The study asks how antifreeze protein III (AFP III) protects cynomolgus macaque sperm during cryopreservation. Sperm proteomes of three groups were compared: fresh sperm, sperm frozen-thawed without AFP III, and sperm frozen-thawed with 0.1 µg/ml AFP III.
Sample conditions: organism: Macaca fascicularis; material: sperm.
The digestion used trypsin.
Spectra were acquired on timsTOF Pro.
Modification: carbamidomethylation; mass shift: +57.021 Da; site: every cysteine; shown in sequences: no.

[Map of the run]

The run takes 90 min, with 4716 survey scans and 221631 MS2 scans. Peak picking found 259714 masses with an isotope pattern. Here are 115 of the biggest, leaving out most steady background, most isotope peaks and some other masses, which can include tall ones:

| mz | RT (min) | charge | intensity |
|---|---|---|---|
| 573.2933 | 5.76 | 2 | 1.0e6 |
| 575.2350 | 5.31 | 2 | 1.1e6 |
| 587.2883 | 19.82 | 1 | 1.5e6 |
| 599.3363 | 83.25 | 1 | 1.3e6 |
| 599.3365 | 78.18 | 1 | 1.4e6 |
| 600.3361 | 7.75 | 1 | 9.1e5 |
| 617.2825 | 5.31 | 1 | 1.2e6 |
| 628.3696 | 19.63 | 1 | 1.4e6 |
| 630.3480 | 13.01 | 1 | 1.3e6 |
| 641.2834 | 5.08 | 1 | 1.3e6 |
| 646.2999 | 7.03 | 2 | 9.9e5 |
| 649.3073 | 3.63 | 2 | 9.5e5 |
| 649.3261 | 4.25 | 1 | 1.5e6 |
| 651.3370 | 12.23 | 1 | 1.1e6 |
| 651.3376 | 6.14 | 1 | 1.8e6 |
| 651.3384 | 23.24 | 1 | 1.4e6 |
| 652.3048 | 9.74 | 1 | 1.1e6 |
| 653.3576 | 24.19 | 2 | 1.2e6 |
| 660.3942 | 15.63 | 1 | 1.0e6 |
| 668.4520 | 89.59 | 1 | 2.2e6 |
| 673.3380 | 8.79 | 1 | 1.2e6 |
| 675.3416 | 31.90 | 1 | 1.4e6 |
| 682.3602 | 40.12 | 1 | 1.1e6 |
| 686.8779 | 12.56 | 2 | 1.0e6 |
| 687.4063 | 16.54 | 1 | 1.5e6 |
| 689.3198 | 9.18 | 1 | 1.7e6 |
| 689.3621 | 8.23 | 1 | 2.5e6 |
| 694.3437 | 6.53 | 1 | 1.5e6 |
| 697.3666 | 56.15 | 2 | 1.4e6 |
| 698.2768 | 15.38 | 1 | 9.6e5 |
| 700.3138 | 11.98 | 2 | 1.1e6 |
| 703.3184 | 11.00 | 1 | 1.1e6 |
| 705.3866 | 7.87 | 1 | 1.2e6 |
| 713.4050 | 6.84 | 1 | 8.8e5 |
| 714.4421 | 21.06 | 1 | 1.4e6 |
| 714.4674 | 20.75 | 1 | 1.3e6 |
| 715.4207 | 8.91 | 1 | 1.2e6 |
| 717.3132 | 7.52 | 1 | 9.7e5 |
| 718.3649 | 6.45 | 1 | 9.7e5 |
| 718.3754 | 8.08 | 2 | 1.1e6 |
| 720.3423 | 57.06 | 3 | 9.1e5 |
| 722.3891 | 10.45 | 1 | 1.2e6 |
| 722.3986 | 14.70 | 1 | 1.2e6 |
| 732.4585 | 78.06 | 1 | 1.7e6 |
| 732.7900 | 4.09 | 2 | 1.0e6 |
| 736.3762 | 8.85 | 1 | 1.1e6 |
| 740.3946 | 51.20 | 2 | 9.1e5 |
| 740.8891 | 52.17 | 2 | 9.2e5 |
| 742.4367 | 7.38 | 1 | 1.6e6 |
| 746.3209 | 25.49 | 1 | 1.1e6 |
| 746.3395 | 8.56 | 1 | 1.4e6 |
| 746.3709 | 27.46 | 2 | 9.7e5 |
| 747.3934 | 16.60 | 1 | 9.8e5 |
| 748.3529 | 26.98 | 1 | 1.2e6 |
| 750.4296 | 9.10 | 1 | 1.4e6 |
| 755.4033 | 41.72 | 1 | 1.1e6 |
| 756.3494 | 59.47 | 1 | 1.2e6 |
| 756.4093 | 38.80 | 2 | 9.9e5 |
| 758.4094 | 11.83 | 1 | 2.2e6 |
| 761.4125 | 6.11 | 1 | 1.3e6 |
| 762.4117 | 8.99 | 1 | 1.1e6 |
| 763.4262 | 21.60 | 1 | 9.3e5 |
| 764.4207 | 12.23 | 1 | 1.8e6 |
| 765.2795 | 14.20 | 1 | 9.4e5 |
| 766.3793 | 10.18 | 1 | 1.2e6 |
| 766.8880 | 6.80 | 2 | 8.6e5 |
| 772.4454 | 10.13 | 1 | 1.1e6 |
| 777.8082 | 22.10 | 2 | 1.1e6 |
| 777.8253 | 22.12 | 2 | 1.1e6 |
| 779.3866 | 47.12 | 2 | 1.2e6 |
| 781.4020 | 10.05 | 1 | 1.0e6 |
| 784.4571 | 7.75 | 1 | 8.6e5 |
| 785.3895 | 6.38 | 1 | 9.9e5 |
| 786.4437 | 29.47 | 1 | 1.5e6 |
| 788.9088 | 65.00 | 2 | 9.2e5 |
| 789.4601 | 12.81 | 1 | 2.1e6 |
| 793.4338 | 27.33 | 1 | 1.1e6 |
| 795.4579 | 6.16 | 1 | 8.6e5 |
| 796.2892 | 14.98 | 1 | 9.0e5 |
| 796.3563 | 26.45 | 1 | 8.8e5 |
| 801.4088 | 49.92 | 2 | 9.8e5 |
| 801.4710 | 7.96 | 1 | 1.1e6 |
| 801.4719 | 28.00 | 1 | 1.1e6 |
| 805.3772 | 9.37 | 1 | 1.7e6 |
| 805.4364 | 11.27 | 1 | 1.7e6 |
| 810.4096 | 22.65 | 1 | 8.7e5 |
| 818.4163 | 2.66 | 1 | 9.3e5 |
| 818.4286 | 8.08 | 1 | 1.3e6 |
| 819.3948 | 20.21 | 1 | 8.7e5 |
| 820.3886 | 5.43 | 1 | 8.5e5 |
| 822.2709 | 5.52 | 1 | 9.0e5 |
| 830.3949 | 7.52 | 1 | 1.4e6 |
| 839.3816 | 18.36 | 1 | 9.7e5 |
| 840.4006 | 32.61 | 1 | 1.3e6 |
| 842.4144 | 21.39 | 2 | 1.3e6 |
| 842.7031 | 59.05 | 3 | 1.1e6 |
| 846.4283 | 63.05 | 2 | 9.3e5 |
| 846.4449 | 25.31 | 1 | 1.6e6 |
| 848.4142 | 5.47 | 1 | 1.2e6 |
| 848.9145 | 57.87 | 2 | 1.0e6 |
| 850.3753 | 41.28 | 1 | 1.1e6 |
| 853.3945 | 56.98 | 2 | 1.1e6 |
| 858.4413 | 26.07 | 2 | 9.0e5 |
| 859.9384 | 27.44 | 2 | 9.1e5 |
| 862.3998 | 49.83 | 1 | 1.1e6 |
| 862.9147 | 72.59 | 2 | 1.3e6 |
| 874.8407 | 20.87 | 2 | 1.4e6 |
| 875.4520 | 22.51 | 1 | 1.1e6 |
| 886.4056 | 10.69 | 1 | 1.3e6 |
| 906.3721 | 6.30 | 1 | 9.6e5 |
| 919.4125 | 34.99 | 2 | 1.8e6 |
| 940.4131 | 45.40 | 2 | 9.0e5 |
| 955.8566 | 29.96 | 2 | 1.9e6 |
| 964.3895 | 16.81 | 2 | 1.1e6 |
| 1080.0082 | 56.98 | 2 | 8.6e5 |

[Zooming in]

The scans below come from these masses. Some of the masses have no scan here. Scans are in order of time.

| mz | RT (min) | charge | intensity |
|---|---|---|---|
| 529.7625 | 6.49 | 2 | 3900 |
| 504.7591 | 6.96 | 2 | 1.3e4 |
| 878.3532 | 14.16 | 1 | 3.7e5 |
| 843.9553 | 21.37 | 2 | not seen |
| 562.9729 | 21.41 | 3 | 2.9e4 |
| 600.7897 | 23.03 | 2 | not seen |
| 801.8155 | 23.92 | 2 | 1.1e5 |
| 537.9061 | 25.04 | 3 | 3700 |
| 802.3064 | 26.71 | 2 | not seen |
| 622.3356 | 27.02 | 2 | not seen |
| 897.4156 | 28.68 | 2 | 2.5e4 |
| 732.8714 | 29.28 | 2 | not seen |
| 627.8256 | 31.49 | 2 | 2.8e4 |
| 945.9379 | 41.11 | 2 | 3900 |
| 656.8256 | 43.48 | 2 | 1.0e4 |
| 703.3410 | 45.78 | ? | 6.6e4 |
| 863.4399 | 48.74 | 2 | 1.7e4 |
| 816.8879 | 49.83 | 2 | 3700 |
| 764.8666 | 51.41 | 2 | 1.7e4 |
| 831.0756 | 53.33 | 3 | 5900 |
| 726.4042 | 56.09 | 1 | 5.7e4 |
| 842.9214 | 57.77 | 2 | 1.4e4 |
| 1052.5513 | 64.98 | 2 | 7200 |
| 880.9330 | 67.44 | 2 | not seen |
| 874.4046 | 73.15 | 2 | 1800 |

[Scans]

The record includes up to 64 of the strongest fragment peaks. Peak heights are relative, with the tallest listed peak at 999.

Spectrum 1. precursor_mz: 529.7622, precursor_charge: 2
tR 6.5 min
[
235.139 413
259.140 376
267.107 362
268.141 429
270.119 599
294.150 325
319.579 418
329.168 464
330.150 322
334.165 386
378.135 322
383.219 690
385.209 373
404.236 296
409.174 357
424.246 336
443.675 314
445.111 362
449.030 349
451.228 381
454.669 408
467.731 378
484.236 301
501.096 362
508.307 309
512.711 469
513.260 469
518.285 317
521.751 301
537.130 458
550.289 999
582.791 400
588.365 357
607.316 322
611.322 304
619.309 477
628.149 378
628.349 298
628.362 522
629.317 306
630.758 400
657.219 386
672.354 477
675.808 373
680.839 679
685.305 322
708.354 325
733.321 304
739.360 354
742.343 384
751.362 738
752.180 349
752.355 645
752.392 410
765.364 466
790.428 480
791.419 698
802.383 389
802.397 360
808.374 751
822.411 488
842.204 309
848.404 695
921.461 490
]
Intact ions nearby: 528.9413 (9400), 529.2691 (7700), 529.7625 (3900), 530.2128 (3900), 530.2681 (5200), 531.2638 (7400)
Marked peaks: y6 (751.36), y7 (808.37), y8 (921.46), b5 (550.29), b7 (752.39)
Candidate: HLGLETTCK
Estimated confidence: fairly confident

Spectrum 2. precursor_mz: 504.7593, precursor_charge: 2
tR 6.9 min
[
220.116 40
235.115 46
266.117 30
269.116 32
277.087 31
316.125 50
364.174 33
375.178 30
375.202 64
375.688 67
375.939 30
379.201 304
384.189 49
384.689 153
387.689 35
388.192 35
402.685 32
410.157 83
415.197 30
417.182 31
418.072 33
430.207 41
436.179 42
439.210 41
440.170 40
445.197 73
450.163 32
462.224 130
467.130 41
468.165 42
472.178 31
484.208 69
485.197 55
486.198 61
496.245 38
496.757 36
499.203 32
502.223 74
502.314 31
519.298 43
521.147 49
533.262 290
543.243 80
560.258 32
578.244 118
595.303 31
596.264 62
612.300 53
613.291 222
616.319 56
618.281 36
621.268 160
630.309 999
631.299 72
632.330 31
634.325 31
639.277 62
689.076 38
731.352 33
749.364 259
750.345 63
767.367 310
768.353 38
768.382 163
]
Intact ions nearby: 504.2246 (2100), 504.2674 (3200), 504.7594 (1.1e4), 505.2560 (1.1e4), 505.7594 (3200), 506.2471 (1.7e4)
Marked peaks: y4 (462.22), y5 (533.26), y6 (630.31), y7 (767.37), y7 2+ (384.19), b3 (379.20), b6 (634.33), y4-NH3 (445.20), y6-H2O (612.30), y6-NH3 (613.29), y7-H2O (749.36), y7-NH3 (750.35), y7-H2O 2+ (375.18), y8-H2O 2+ (439.21), b6-H2O (616.32), precursor-NH3 2+ (496.25), int HP (235.12), int PASNN (484.21)
Candidate: LQHPASNNK
Estimated confidence: confident

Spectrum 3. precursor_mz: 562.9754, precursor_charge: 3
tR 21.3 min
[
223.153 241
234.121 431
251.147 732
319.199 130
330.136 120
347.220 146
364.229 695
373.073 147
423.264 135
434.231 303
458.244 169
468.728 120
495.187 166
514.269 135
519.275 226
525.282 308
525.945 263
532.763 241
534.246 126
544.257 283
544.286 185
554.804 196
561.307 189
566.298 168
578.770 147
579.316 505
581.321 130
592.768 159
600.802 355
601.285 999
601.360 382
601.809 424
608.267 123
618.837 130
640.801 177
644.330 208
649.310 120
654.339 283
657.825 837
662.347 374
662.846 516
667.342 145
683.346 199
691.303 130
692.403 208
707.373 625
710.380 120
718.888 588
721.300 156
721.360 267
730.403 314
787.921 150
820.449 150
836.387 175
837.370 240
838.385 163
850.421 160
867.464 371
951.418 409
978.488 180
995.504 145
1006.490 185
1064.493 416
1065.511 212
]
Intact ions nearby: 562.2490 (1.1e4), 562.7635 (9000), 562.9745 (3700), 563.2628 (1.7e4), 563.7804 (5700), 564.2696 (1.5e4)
Marked peaks: y5 (601.36), y6 (730.40), y7 (867.46), y7 2+ (434.23), y8 (995.50), y9 2+ (554.80), y10 2+ (618.84), y11 2+ (662.35), y12 2+ (718.89), y13 3+ (525.28), b2 (251.15), b3 (364.23), b5 (579.32), b6 (692.40), b7 (820.45), b10 2+ (600.80), b11 2+ (657.83), y7-NH3 (850.42), y8-NH3 (978.49), y12-NH3 2+ (710.38), b5-H2O (561.31), b11-NH3 2+ (649.31), a2 (223.15), int HENN (495.19), y11 2+ iso1 (662.85)
Candidate: LHISQLQHENNILK
Estimated confidence: confident

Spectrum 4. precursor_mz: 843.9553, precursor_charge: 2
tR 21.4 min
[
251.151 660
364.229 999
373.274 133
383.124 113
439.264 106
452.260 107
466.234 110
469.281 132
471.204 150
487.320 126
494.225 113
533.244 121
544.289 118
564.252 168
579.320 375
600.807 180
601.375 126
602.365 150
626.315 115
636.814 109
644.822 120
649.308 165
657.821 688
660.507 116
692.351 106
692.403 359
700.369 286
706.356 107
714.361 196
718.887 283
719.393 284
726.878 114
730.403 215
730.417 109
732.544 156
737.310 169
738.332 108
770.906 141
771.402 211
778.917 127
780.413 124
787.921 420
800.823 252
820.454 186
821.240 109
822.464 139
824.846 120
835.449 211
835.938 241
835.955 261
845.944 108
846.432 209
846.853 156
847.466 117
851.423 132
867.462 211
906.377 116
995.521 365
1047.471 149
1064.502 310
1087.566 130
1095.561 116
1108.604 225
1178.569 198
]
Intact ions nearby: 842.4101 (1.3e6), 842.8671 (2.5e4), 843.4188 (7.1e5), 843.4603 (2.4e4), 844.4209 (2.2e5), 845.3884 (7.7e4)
The same neutral mass as scan 3, in a different charge state and at about the same time. The peaks in common include that scan's b7, b10 2+, b11 2+, y5, y6, y7, y8 and y12 2+.
Marked peaks: y3 (373.27), y4 (487.32), y5 (601.38), y6 (730.40), y7 (867.46), y8 (995.52), y9 (1108.60), y12 2+ (718.89), b2 (251.15), b3 (364.23), b5 (579.32), b6 (692.40), b7 (820.45), b10 2+ (600.81), b11 2+ (657.82), b12 2+ (714.36), b13 2+ (770.91), y13-NH3 2+ (778.92), b11-NH3 2+ (649.31), precursor-NH3 2+ (835.45), int HISQ (466.23), y12 2+ iso1 (719.39), b13 2+ iso1 (771.40), precursor-NH3 2+ iso1 (835.96)
Candidate: LHISQLQHENNILK
Estimated confidence: confident

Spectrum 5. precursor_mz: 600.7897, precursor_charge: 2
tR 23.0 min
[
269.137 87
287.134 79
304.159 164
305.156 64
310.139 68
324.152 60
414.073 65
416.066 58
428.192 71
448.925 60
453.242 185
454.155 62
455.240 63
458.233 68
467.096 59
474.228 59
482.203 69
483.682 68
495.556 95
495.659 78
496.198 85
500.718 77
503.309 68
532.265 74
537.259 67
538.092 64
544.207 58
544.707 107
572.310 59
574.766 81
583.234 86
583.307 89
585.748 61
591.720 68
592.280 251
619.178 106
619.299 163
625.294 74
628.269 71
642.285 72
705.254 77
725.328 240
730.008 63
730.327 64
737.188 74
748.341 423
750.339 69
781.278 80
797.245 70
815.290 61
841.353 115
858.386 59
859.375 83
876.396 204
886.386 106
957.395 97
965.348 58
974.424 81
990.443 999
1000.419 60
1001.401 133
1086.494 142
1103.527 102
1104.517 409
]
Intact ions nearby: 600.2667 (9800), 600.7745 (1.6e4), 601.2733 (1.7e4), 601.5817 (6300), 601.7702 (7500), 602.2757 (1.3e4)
Marked peaks: y2 (304.16), y4 (532.27), y5 (619.30), y6 (748.34), y7 (876.40), y8 (990.44), y9 (1103.53), b4 (453.24), y2-NH3 (287.13), y6-H2O (730.33), y7-H2O (858.39), y7-NH3 (859.38), y9-NH3 (1086.49), precursor-NH3 2+ (592.28)
Candidate: PLNQESVEER
Estimated confidence: confident

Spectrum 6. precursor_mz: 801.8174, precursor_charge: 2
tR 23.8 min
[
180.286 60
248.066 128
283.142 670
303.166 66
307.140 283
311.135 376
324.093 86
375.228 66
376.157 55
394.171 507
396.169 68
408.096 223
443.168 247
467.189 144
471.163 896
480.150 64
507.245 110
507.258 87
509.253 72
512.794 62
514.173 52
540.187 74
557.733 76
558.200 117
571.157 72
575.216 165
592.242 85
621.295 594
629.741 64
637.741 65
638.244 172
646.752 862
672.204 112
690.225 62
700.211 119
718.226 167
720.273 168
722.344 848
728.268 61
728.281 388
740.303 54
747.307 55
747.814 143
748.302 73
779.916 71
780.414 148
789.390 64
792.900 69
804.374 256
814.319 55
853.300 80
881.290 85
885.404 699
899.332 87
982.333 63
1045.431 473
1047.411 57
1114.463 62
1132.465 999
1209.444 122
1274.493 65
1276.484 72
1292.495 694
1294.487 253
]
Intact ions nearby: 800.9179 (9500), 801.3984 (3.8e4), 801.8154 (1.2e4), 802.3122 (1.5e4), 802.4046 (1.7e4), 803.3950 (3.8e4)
Marked peaks: y2 (307.14), y3 (394.17), y4 (507.26), y5 (621.30), y6 (722.34), y7 (885.40), y8 (1045.43), y9 (1132.47), y10 (1292.50), y10 2+ (646.75), y11 2+ (728.28), b2 (311.14), b3 (471.16), b4 (558.20), b5 (718.23), b6 (881.29), b7 (982.33), b9 (1209.44), y3-H2O (376.16), y9-H2O (1114.46), y9-H2O 2+ (557.73), y10-H2O (1274.49), y10-H2O 2+ (637.74), y10-NH3 2+ (638.24), b4-H2O (540.19), b5-H2O (700.21), a2 (283.14), a3 (443.17), int CS (248.07), int CSC (408.10), int YCSC (571.16)
Candidate: FYCSCYTNLSCK
Estimated confidence: confident

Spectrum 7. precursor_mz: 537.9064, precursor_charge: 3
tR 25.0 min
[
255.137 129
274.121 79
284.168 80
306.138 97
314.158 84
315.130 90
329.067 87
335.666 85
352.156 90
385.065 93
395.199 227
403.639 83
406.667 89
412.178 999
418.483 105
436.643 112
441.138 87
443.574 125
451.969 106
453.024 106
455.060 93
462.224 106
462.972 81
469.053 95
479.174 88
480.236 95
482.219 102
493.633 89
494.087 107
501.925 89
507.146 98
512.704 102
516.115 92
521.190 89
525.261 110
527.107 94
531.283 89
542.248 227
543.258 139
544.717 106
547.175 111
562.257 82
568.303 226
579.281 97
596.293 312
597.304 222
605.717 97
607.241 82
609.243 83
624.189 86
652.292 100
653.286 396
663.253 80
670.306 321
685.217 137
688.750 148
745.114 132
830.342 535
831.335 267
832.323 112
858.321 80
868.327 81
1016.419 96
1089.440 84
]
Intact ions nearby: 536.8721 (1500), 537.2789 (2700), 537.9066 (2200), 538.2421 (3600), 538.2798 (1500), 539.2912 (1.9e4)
Marked peaks: y2 (284.17), y4 (542.25), y5 (670.31), y5 2+ (335.67), y6 (830.34), y7 (1016.42), b4 (412.18), b5 (525.26), b6 (596.29), y3-H2O (395.20), y5-H2O (652.29), y5-NH3 (653.29), y6-H2O 2+ (406.67), b6-NH3 (579.28), a3 (255.14), a6 (568.30), int CQEE (547.18)
Candidate: PNAELAWCQEEHK
Estimated confidence: confident

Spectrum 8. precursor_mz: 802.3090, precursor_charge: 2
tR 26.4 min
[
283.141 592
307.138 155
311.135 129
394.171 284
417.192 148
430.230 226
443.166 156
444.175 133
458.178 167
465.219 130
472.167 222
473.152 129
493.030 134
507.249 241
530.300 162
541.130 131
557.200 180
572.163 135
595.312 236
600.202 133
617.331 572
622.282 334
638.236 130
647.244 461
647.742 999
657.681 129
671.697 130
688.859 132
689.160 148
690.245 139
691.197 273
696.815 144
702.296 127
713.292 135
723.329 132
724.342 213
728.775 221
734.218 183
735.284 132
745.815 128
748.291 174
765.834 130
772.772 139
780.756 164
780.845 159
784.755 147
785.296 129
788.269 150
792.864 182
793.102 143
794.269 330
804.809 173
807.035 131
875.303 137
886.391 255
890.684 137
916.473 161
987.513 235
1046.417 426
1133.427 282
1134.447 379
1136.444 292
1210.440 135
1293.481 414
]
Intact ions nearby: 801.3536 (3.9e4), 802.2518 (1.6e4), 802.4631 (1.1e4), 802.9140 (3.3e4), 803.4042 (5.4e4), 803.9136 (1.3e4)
Against scan 6, the neutral mass is about 0.98 Da heavier. Shared peaks include scan 6's b2, y2 and y3. Moved by the same mass: scan 6's b9 to 1210.44, y5 to 622.28, y6 to 723.33, y7 to 886.39, y8 to 1046.42.
Marked peaks: y2 (307.14), y3 (394.17), y5 (622.28), y6 (723.33), y7 (886.39), y8 (1046.42), y10 (1293.48), y10 2+ (647.24), y11 2+ (728.78), b2 (311.14), b9 (1210.44), y10-H2O 2+ (638.24), a2 (283.14), int TN(deam)LS (417.19)
Candidate: FYCSCYTN(deam)LSCK
Estimated confidence: confident

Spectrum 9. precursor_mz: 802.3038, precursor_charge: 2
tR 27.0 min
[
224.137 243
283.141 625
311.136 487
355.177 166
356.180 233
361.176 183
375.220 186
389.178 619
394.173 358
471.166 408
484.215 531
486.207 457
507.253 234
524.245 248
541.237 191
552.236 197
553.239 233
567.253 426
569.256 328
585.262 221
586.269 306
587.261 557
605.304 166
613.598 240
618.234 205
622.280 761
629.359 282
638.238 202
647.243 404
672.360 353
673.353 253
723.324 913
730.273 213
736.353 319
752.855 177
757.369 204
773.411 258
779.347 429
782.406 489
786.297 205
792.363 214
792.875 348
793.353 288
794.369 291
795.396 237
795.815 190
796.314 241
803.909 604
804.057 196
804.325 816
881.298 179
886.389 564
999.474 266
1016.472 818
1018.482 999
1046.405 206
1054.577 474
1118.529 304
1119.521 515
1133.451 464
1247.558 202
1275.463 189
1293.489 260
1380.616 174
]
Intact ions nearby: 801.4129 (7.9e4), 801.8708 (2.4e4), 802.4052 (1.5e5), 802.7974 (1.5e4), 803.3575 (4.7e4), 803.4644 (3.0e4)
Same precursor as scan 8. Shared peaks include that scan's b2, y3, y5, y6, y7, y10 and y10 2+.
Marked peaks: y3 (394.17), y4 (507.25), y5 (622.28), y6 (723.32), y7 (886.39), y9 (1133.45), y10 (1293.49), y10 2+ (647.24), b2 (311.14), b3 (471.17), y10-H2O (1275.46), y10-H2O 2+ (638.24), a2 (283.14)
Candidate: FYCSCYTN(deam)LSCK
Estimated confidence: confident

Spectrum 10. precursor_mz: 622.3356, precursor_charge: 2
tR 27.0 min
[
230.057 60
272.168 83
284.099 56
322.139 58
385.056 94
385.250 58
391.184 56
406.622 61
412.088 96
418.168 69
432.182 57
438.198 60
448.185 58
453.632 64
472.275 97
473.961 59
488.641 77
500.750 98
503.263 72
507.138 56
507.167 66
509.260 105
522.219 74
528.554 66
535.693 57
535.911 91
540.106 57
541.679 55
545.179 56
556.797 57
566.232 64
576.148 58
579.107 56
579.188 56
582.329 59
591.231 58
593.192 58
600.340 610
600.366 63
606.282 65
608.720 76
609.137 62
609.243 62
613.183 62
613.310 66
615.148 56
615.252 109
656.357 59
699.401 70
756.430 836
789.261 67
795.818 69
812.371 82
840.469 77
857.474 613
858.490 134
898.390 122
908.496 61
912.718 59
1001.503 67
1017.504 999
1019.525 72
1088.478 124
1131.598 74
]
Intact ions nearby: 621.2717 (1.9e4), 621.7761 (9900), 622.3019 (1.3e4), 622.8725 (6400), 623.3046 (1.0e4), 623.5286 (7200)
Marked peaks: y2 (272.17), y3 (385.25), y4 (472.28), y5 (600.34), y6 (699.40), y7 (756.43), y8 (857.47), y9 (1017.50), y9 2+ (509.26), y5-H2O (582.33), y9-NH3 2+ (500.75), y10-H2O 2+ (556.80), int CTGV (418.17)
Candidate: LICTGVQSLPR
Estimated confidence: confident

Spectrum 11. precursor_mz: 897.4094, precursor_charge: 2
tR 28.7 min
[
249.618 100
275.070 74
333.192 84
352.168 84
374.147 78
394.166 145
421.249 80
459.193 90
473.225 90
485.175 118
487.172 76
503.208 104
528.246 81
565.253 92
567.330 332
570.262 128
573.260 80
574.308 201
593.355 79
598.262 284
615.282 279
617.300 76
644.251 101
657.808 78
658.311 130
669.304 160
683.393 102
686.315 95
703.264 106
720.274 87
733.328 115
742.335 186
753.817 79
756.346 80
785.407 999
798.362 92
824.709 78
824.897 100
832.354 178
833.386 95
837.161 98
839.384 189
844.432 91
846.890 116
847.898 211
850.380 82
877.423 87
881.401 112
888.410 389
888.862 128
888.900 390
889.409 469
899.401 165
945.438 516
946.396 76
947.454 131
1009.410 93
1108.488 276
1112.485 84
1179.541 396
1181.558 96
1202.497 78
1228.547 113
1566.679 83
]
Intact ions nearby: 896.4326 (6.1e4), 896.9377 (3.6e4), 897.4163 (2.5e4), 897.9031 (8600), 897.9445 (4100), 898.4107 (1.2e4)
Marked peaks: y5 (574.31), y7 (785.41), y8 (945.44), y8 2+ (473.23), y9 (1108.49), y10 (1179.54), y14 (1566.68), y15 2+ (833.39), b6 (615.28), b7 (686.32), b9 (1009.41), b5-NH3 (485.18), b6-NH3 (598.26), b7-NH3 (669.30), b8-NH3 (832.35), b11-H2O (1202.50), precursor-H2O 2+ (888.41), precursor-NH3 2+ (888.90), int VGCG (374.15), precursor-NH3 2+ iso1 (889.41)
Candidate: QVGCGIAYCPNQDALK
Estimated confidence: fairly confident

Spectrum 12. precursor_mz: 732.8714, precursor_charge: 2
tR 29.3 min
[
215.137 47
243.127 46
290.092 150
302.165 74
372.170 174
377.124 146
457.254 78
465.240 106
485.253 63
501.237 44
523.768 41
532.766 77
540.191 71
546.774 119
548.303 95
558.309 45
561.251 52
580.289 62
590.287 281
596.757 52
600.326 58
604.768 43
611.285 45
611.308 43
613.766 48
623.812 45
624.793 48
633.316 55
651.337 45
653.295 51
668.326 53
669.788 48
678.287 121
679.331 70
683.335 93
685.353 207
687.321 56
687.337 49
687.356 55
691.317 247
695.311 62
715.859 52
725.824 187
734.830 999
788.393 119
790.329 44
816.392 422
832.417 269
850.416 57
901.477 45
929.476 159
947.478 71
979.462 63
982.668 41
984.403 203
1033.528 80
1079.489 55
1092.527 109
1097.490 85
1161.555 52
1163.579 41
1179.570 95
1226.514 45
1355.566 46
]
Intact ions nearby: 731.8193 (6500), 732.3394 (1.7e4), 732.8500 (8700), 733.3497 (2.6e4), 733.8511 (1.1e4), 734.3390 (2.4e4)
Marked peaks: y5 (548.30), y6 (685.35), y7 (832.42), y10 (1163.58), y12 2+ (683.34), b3 (302.17), b6 (633.32), y6-NH3 (668.33), y11-H2O 2+ (623.81)
Candidate: VTTMSLFHSNLSK
Estimated confidence: fairly confident

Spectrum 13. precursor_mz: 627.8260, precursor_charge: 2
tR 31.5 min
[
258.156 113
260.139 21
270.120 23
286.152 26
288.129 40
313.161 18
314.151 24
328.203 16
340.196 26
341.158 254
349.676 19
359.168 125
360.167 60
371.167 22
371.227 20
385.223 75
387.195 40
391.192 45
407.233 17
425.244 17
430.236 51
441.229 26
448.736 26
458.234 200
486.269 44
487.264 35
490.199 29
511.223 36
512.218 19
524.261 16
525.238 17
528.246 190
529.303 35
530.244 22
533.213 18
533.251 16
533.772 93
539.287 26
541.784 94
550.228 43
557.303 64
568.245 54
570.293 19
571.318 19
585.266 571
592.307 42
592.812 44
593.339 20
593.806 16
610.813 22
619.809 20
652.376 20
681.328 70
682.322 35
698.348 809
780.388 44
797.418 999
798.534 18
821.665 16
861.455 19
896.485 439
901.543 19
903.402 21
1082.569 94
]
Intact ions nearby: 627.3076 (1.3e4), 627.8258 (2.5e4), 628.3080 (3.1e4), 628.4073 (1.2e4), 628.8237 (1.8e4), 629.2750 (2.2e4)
Marked peaks: y3 (391.19), y4 (528.25), y5 (585.27), y6 (698.35), y6 2+ (349.68), y7 (797.42), y8 (896.49), y9 (1082.57), y9 2+ (541.78), y10 2+ (592.31), b3 (359.17), b4 (458.23), b5 (557.30), y2-H2O (286.15), y4-NH3 (511.22), y5-NH3 (568.25), y6-NH3 (681.33), y7-NH3 (780.39), b3-H2O (341.16), b5-H2O (539.29), b6-H2O (652.38), a5 (529.30), int TW-CO (260.14), int TW-H2O (270.12), int TW (288.13), int TWV (387.20), int VLGH (407.23), int TWVV (486.27), y10 2+ iso1 (592.81)
Candidate: ATWVVLGHSER
Estimated confidence: confident

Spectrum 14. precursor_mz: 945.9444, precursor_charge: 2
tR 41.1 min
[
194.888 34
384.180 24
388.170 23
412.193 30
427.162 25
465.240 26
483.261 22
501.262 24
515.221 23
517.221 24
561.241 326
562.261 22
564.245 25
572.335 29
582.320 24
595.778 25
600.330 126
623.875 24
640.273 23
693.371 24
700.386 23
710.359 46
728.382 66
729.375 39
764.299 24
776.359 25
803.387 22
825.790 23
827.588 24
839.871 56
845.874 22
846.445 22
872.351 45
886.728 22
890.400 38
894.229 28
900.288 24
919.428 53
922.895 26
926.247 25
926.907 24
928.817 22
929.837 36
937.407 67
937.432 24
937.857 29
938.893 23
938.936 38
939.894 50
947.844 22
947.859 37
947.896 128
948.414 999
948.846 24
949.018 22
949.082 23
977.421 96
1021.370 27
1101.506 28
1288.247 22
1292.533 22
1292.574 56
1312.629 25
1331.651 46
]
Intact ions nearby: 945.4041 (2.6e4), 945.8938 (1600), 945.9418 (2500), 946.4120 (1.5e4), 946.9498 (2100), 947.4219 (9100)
Marked peaks: y4 (561.24), y7 (890.40), y8 (977.42), y15 2+ (839.87), b6 (501.26), b7 (600.33), b8 (728.38), b7-H2O (582.32), a7 (572.34), precursor-NH3 2+ (937.43)
Candidate: LVSGSGVQWSDTLPECR
Estimated confidence: fairly confident

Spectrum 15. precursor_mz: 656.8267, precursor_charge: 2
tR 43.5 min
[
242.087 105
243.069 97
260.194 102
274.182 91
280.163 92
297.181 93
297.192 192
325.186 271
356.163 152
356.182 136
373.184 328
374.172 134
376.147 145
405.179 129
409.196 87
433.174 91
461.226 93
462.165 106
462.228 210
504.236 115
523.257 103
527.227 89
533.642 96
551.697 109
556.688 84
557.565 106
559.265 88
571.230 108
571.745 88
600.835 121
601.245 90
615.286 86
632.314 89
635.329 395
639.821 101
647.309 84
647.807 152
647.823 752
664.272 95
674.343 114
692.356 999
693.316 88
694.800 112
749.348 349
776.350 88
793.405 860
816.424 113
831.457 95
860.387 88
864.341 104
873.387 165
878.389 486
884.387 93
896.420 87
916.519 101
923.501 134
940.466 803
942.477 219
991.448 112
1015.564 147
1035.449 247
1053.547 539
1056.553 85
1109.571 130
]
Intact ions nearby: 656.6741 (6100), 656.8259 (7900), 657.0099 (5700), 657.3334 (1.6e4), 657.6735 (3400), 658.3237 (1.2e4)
Marked peaks: y2 (260.19), y5 (635.33), y6 (692.36), y7 (793.41), y8 (940.47), y9 (1053.55), b3 (373.18), y6-H2O (674.34), y8-NH3 2+ (462.23), b3-NH3 (356.16), b8-NH3 (873.39), b9-H2O (1035.45), precursor-H2O 2+ (647.82), int PDY (376.15)
Candidate: QMIFTGPDYIK
Estimated confidence: confident

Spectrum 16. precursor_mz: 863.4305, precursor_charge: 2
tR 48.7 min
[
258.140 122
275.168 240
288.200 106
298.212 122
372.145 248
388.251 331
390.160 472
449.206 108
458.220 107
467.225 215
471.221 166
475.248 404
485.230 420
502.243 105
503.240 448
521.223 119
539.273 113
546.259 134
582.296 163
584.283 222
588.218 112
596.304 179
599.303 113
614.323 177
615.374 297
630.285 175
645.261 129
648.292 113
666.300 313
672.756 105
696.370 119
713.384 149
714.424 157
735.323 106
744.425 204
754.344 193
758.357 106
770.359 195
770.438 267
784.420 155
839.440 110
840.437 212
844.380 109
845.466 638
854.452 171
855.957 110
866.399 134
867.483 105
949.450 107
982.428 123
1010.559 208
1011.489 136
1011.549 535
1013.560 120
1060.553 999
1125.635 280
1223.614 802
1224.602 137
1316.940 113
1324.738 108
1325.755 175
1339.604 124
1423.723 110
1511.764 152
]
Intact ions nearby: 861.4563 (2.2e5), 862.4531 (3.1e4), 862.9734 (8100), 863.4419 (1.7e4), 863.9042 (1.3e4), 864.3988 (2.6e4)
Marked peaks: y3 (275.17), y4 (388.25), y6 (615.37), y8 (845.47), y10 (1060.55), y11 (1223.61), y13 (1423.72), b4 (390.16), b5 (503.24), b6 (666.30), b9 (982.43), y3-NH3 (258.14), b4-H2O (372.15), b5-H2O (485.23), b6-H2O (648.29), b7-H2O (735.32), a5 (475.25), int LIA (298.21), int TENL (458.22)
Candidate: SQSSIYSQTENLIAGK
Estimated confidence: confident

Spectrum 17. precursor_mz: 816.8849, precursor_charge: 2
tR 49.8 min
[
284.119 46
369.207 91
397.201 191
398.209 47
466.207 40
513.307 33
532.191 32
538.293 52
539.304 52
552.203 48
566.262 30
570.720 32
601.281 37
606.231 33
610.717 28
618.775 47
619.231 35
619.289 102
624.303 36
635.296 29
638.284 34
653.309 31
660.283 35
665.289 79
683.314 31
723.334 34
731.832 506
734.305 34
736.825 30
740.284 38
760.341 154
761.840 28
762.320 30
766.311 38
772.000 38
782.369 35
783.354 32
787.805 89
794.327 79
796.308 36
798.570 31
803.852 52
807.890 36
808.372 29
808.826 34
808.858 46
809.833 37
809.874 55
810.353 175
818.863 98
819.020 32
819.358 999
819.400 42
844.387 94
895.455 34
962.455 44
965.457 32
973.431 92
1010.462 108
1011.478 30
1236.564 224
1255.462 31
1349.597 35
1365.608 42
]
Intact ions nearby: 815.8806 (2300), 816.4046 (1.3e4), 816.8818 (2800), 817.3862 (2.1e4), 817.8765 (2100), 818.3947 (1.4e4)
Marked peaks: y4 (538.29), y5 (653.31), y6 (782.37), y7 (895.46), y8 (1010.46), y10 (1236.56), y10 2+ (618.78), y11 (1365.61), y11 2+ (683.31), y12 2+ (731.83), y13 2+ (760.34), b4 (397.20), y12-NH3 2+ (723.33), b9-H2O (962.46), a4 (369.21), precursor-H2O 2+ (807.89), precursor-NH3 2+ (808.37), int GPE (284.12)
Candidate: LGPEPEDLEDLYSR
Estimated confidence: confident

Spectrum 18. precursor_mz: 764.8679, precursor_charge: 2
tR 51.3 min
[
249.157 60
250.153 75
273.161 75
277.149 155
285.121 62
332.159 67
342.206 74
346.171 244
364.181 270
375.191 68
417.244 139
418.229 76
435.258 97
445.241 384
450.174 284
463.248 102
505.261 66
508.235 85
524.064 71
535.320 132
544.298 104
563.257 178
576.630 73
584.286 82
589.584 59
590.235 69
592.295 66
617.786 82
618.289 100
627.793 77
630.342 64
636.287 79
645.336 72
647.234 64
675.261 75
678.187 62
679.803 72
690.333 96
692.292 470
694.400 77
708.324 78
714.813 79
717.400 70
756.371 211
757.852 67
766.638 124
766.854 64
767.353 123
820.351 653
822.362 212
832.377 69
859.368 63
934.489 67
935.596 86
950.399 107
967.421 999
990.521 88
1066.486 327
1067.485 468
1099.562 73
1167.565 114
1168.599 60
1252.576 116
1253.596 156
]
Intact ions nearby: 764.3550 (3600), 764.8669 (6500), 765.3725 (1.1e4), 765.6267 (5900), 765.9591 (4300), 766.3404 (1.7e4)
Marked peaks: y3 (450.17), y4 (563.26), y5 (692.29), y6 (820.35), y7 (967.42), y8 (1066.49), y10 (1252.58), y11 2+ (708.32), b2 (277.15), b3 (364.18), b4 (463.25), y5-NH3 (675.26), y7-NH3 (950.40), y10-H2O 2+ (617.79), y10-NH3 2+ (618.29), b3-H2O (346.17), b4-H2O (445.24), b5-H2O (544.30), a2 (249.16)
Candidate: LYSVVFQEICDR
Estimated confidence: confident

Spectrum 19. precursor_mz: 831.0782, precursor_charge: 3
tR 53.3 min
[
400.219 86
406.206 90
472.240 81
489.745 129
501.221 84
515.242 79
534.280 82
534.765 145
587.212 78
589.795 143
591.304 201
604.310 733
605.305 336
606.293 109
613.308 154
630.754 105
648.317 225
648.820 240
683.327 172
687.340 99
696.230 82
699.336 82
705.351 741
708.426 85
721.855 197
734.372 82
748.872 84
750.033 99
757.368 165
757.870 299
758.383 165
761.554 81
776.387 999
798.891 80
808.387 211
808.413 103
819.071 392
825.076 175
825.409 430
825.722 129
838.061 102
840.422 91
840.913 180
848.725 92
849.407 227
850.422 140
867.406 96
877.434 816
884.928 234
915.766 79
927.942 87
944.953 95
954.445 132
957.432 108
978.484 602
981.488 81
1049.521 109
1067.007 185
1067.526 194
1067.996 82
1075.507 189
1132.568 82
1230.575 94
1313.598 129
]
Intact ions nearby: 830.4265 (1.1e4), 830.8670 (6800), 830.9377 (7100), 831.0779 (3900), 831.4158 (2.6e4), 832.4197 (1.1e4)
Marked peaks: y3 (406.21), y5 (604.31), y6 (705.35), y7 (776.39), y8 (877.43), y9 (978.48), y9 2+ (489.75), y10 (1049.52), y20 2+ (1075.51), b6 (613.31), b12 2+ (648.32), b13 2+ (721.86), b14 2+ (757.37), y6-H2O (687.34), y7-H2O (758.38), y11-H2O 2+ (589.80), y16-NH3 2+ (867.41), y20-NH3 2+ (1067.01), b14-NH3 2+ (748.87), b15-H2O 2+ (798.89), b16-H2O 2+ (849.41), b17-H2O 2+ (884.93), precursor-H2O 3+ (825.08), precursor-NH3 3+ (825.41), b12 2+ iso1 (648.82), b14 2+ iso1 (757.87)
Candidate: DLLN(deam)GVKPQDVDFATTATPTQMK
Estimated confidence: fairly confident

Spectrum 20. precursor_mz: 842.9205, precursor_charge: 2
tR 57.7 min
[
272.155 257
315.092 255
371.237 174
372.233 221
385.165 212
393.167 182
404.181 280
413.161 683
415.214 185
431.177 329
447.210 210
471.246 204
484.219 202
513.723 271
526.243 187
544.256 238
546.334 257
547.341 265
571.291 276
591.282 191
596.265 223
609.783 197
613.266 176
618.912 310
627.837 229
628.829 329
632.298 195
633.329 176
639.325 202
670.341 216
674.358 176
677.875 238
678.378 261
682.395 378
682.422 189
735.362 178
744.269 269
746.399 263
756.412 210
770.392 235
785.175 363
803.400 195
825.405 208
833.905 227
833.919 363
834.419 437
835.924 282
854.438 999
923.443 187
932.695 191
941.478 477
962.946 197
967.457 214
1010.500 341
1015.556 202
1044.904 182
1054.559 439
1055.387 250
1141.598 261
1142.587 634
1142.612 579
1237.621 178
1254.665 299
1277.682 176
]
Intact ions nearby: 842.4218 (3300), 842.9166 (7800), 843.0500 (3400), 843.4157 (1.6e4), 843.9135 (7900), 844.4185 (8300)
Marked peaks: y6 (682.40), y8 (854.44), y9 (941.48), y9 2+ (471.25), y10 (1054.56), y11 (1141.60), y11 2+ (571.29), y12 (1254.67), y12 2+ (627.84), b4 (431.18), b5 (544.26), y12-NH3 (1237.62), b4-H2O (413.16), b5-H2O (526.24), precursor-H2O 2+ (833.92), precursor-NH3 2+ (834.42), int DSVI (415.21)
Candidate: EDSVISLSGDHSIIGR
Estimated confidence: fairly confident

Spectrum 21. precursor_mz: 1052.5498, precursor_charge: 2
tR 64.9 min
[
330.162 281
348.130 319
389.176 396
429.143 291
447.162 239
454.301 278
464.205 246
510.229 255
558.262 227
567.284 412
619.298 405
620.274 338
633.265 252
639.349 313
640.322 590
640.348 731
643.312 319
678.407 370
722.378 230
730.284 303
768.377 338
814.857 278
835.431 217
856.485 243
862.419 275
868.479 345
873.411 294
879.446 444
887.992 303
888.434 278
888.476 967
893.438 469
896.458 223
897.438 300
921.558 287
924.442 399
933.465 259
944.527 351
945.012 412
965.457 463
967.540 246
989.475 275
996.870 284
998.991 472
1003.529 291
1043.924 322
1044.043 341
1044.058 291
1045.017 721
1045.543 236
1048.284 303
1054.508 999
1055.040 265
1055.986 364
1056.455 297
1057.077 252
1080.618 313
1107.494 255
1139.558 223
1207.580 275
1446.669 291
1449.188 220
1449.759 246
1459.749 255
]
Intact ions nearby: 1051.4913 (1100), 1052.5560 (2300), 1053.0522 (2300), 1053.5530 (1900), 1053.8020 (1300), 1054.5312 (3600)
Marked peaks: y5 (640.35), y15 2+ (887.99), y16 2+ (944.53), b3 (330.16), b6 (640.32), b7 (768.38), b8 (896.46), y15-NH3 2+ (879.45), precursor-NH3 2+ (1044.04)
Candidate: TDLPNVQQEIVNIHNTLR
Estimated confidence: doubtful

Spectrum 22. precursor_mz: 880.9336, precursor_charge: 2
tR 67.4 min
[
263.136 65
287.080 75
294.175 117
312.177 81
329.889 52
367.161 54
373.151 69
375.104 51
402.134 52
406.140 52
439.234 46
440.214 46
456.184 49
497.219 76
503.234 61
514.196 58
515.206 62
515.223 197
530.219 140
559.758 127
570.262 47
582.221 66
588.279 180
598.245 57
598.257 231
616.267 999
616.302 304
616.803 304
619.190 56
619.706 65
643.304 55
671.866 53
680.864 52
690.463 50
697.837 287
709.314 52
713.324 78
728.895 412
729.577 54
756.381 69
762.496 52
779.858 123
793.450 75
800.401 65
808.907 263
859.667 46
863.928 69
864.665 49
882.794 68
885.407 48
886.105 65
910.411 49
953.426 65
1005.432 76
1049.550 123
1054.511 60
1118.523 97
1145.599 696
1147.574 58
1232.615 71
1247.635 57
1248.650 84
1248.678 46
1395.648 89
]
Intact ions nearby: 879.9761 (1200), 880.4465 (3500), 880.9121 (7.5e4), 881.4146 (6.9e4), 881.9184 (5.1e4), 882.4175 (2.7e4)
Marked peaks: y9 (1145.60), y12 2+ (728.90), y13 2+ (808.91), b5 (515.22), b6 (616.27), b7 (713.32), y13-NH3 2+ (800.40), b3-H2O (287.08), b6-H2O (598.26), a6 (588.28)
Candidate: GSCPLTPEQGFWLLR
Estimated confidence: fairly confident

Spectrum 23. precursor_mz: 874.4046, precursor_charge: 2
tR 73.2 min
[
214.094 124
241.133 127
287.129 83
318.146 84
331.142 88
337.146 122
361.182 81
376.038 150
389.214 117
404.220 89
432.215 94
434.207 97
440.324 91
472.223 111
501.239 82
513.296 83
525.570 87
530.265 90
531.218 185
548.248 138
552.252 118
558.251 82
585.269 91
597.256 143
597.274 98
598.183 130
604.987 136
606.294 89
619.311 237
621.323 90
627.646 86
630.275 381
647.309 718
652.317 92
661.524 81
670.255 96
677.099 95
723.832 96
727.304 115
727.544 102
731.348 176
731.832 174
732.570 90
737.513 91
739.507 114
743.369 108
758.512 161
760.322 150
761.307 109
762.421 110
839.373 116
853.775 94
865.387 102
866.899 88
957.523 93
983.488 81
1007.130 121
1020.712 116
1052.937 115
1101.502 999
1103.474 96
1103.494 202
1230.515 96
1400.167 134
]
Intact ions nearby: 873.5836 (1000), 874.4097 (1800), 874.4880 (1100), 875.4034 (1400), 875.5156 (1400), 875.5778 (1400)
Marked peaks: y5 (597.27), y6 (760.32), y9 (1101.50), y12 2+ (731.35), b4 (434.21), b5 (548.25), b6 (647.31), b5-NH3 (531.22), int PMLYF (652.32)
Candidate: ASQFNVPMLYFMGDK
Estimated confidence: leaning

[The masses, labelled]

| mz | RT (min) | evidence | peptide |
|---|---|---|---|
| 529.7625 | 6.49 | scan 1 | HLGLETTCK |
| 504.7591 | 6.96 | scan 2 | LQHPASNNK |
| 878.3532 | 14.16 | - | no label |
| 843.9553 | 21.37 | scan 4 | LHISQLQHENNILK |
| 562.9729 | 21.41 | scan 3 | LHISQLQHENNILK |
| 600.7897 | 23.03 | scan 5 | PLNQESVEER |
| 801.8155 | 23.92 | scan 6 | FYCSCYTNLSCK |
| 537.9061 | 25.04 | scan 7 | PNAELAWCQEEHK |
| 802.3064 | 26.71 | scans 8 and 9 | FYCSCYTN(deam)LSCK |
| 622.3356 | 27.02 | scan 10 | LICTGVQSLPR |
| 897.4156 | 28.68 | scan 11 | QVGCGIAYCPNQDALK |
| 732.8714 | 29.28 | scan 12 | VTTMSLFHSNLSK |
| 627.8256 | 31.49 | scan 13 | ATWVVLGHSER |
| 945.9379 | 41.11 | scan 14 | LVSGSGVQWSDTLPECR |
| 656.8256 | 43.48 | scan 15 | QMIFTGPDYIK |
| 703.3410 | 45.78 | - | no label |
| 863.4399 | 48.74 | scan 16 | SQSSIYSQTENLIAGK |
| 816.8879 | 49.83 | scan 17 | LGPEPEDLEDLYSR |
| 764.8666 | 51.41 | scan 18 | LYSVVFQEICDR |
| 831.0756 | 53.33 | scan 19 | DLLN(deam)GVKPQDVDFATTATPTQMK |
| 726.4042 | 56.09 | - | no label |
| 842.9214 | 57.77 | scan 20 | EDSVISLSGDHSIIGR |
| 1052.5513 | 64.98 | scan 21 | TDLPNVQQEIVNIHNTLR (only a guess) |
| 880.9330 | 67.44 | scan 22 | GSCPLTPEQGFWLLR |
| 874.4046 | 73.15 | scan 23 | ASQFNVPMLYFMGDK (uncertain) |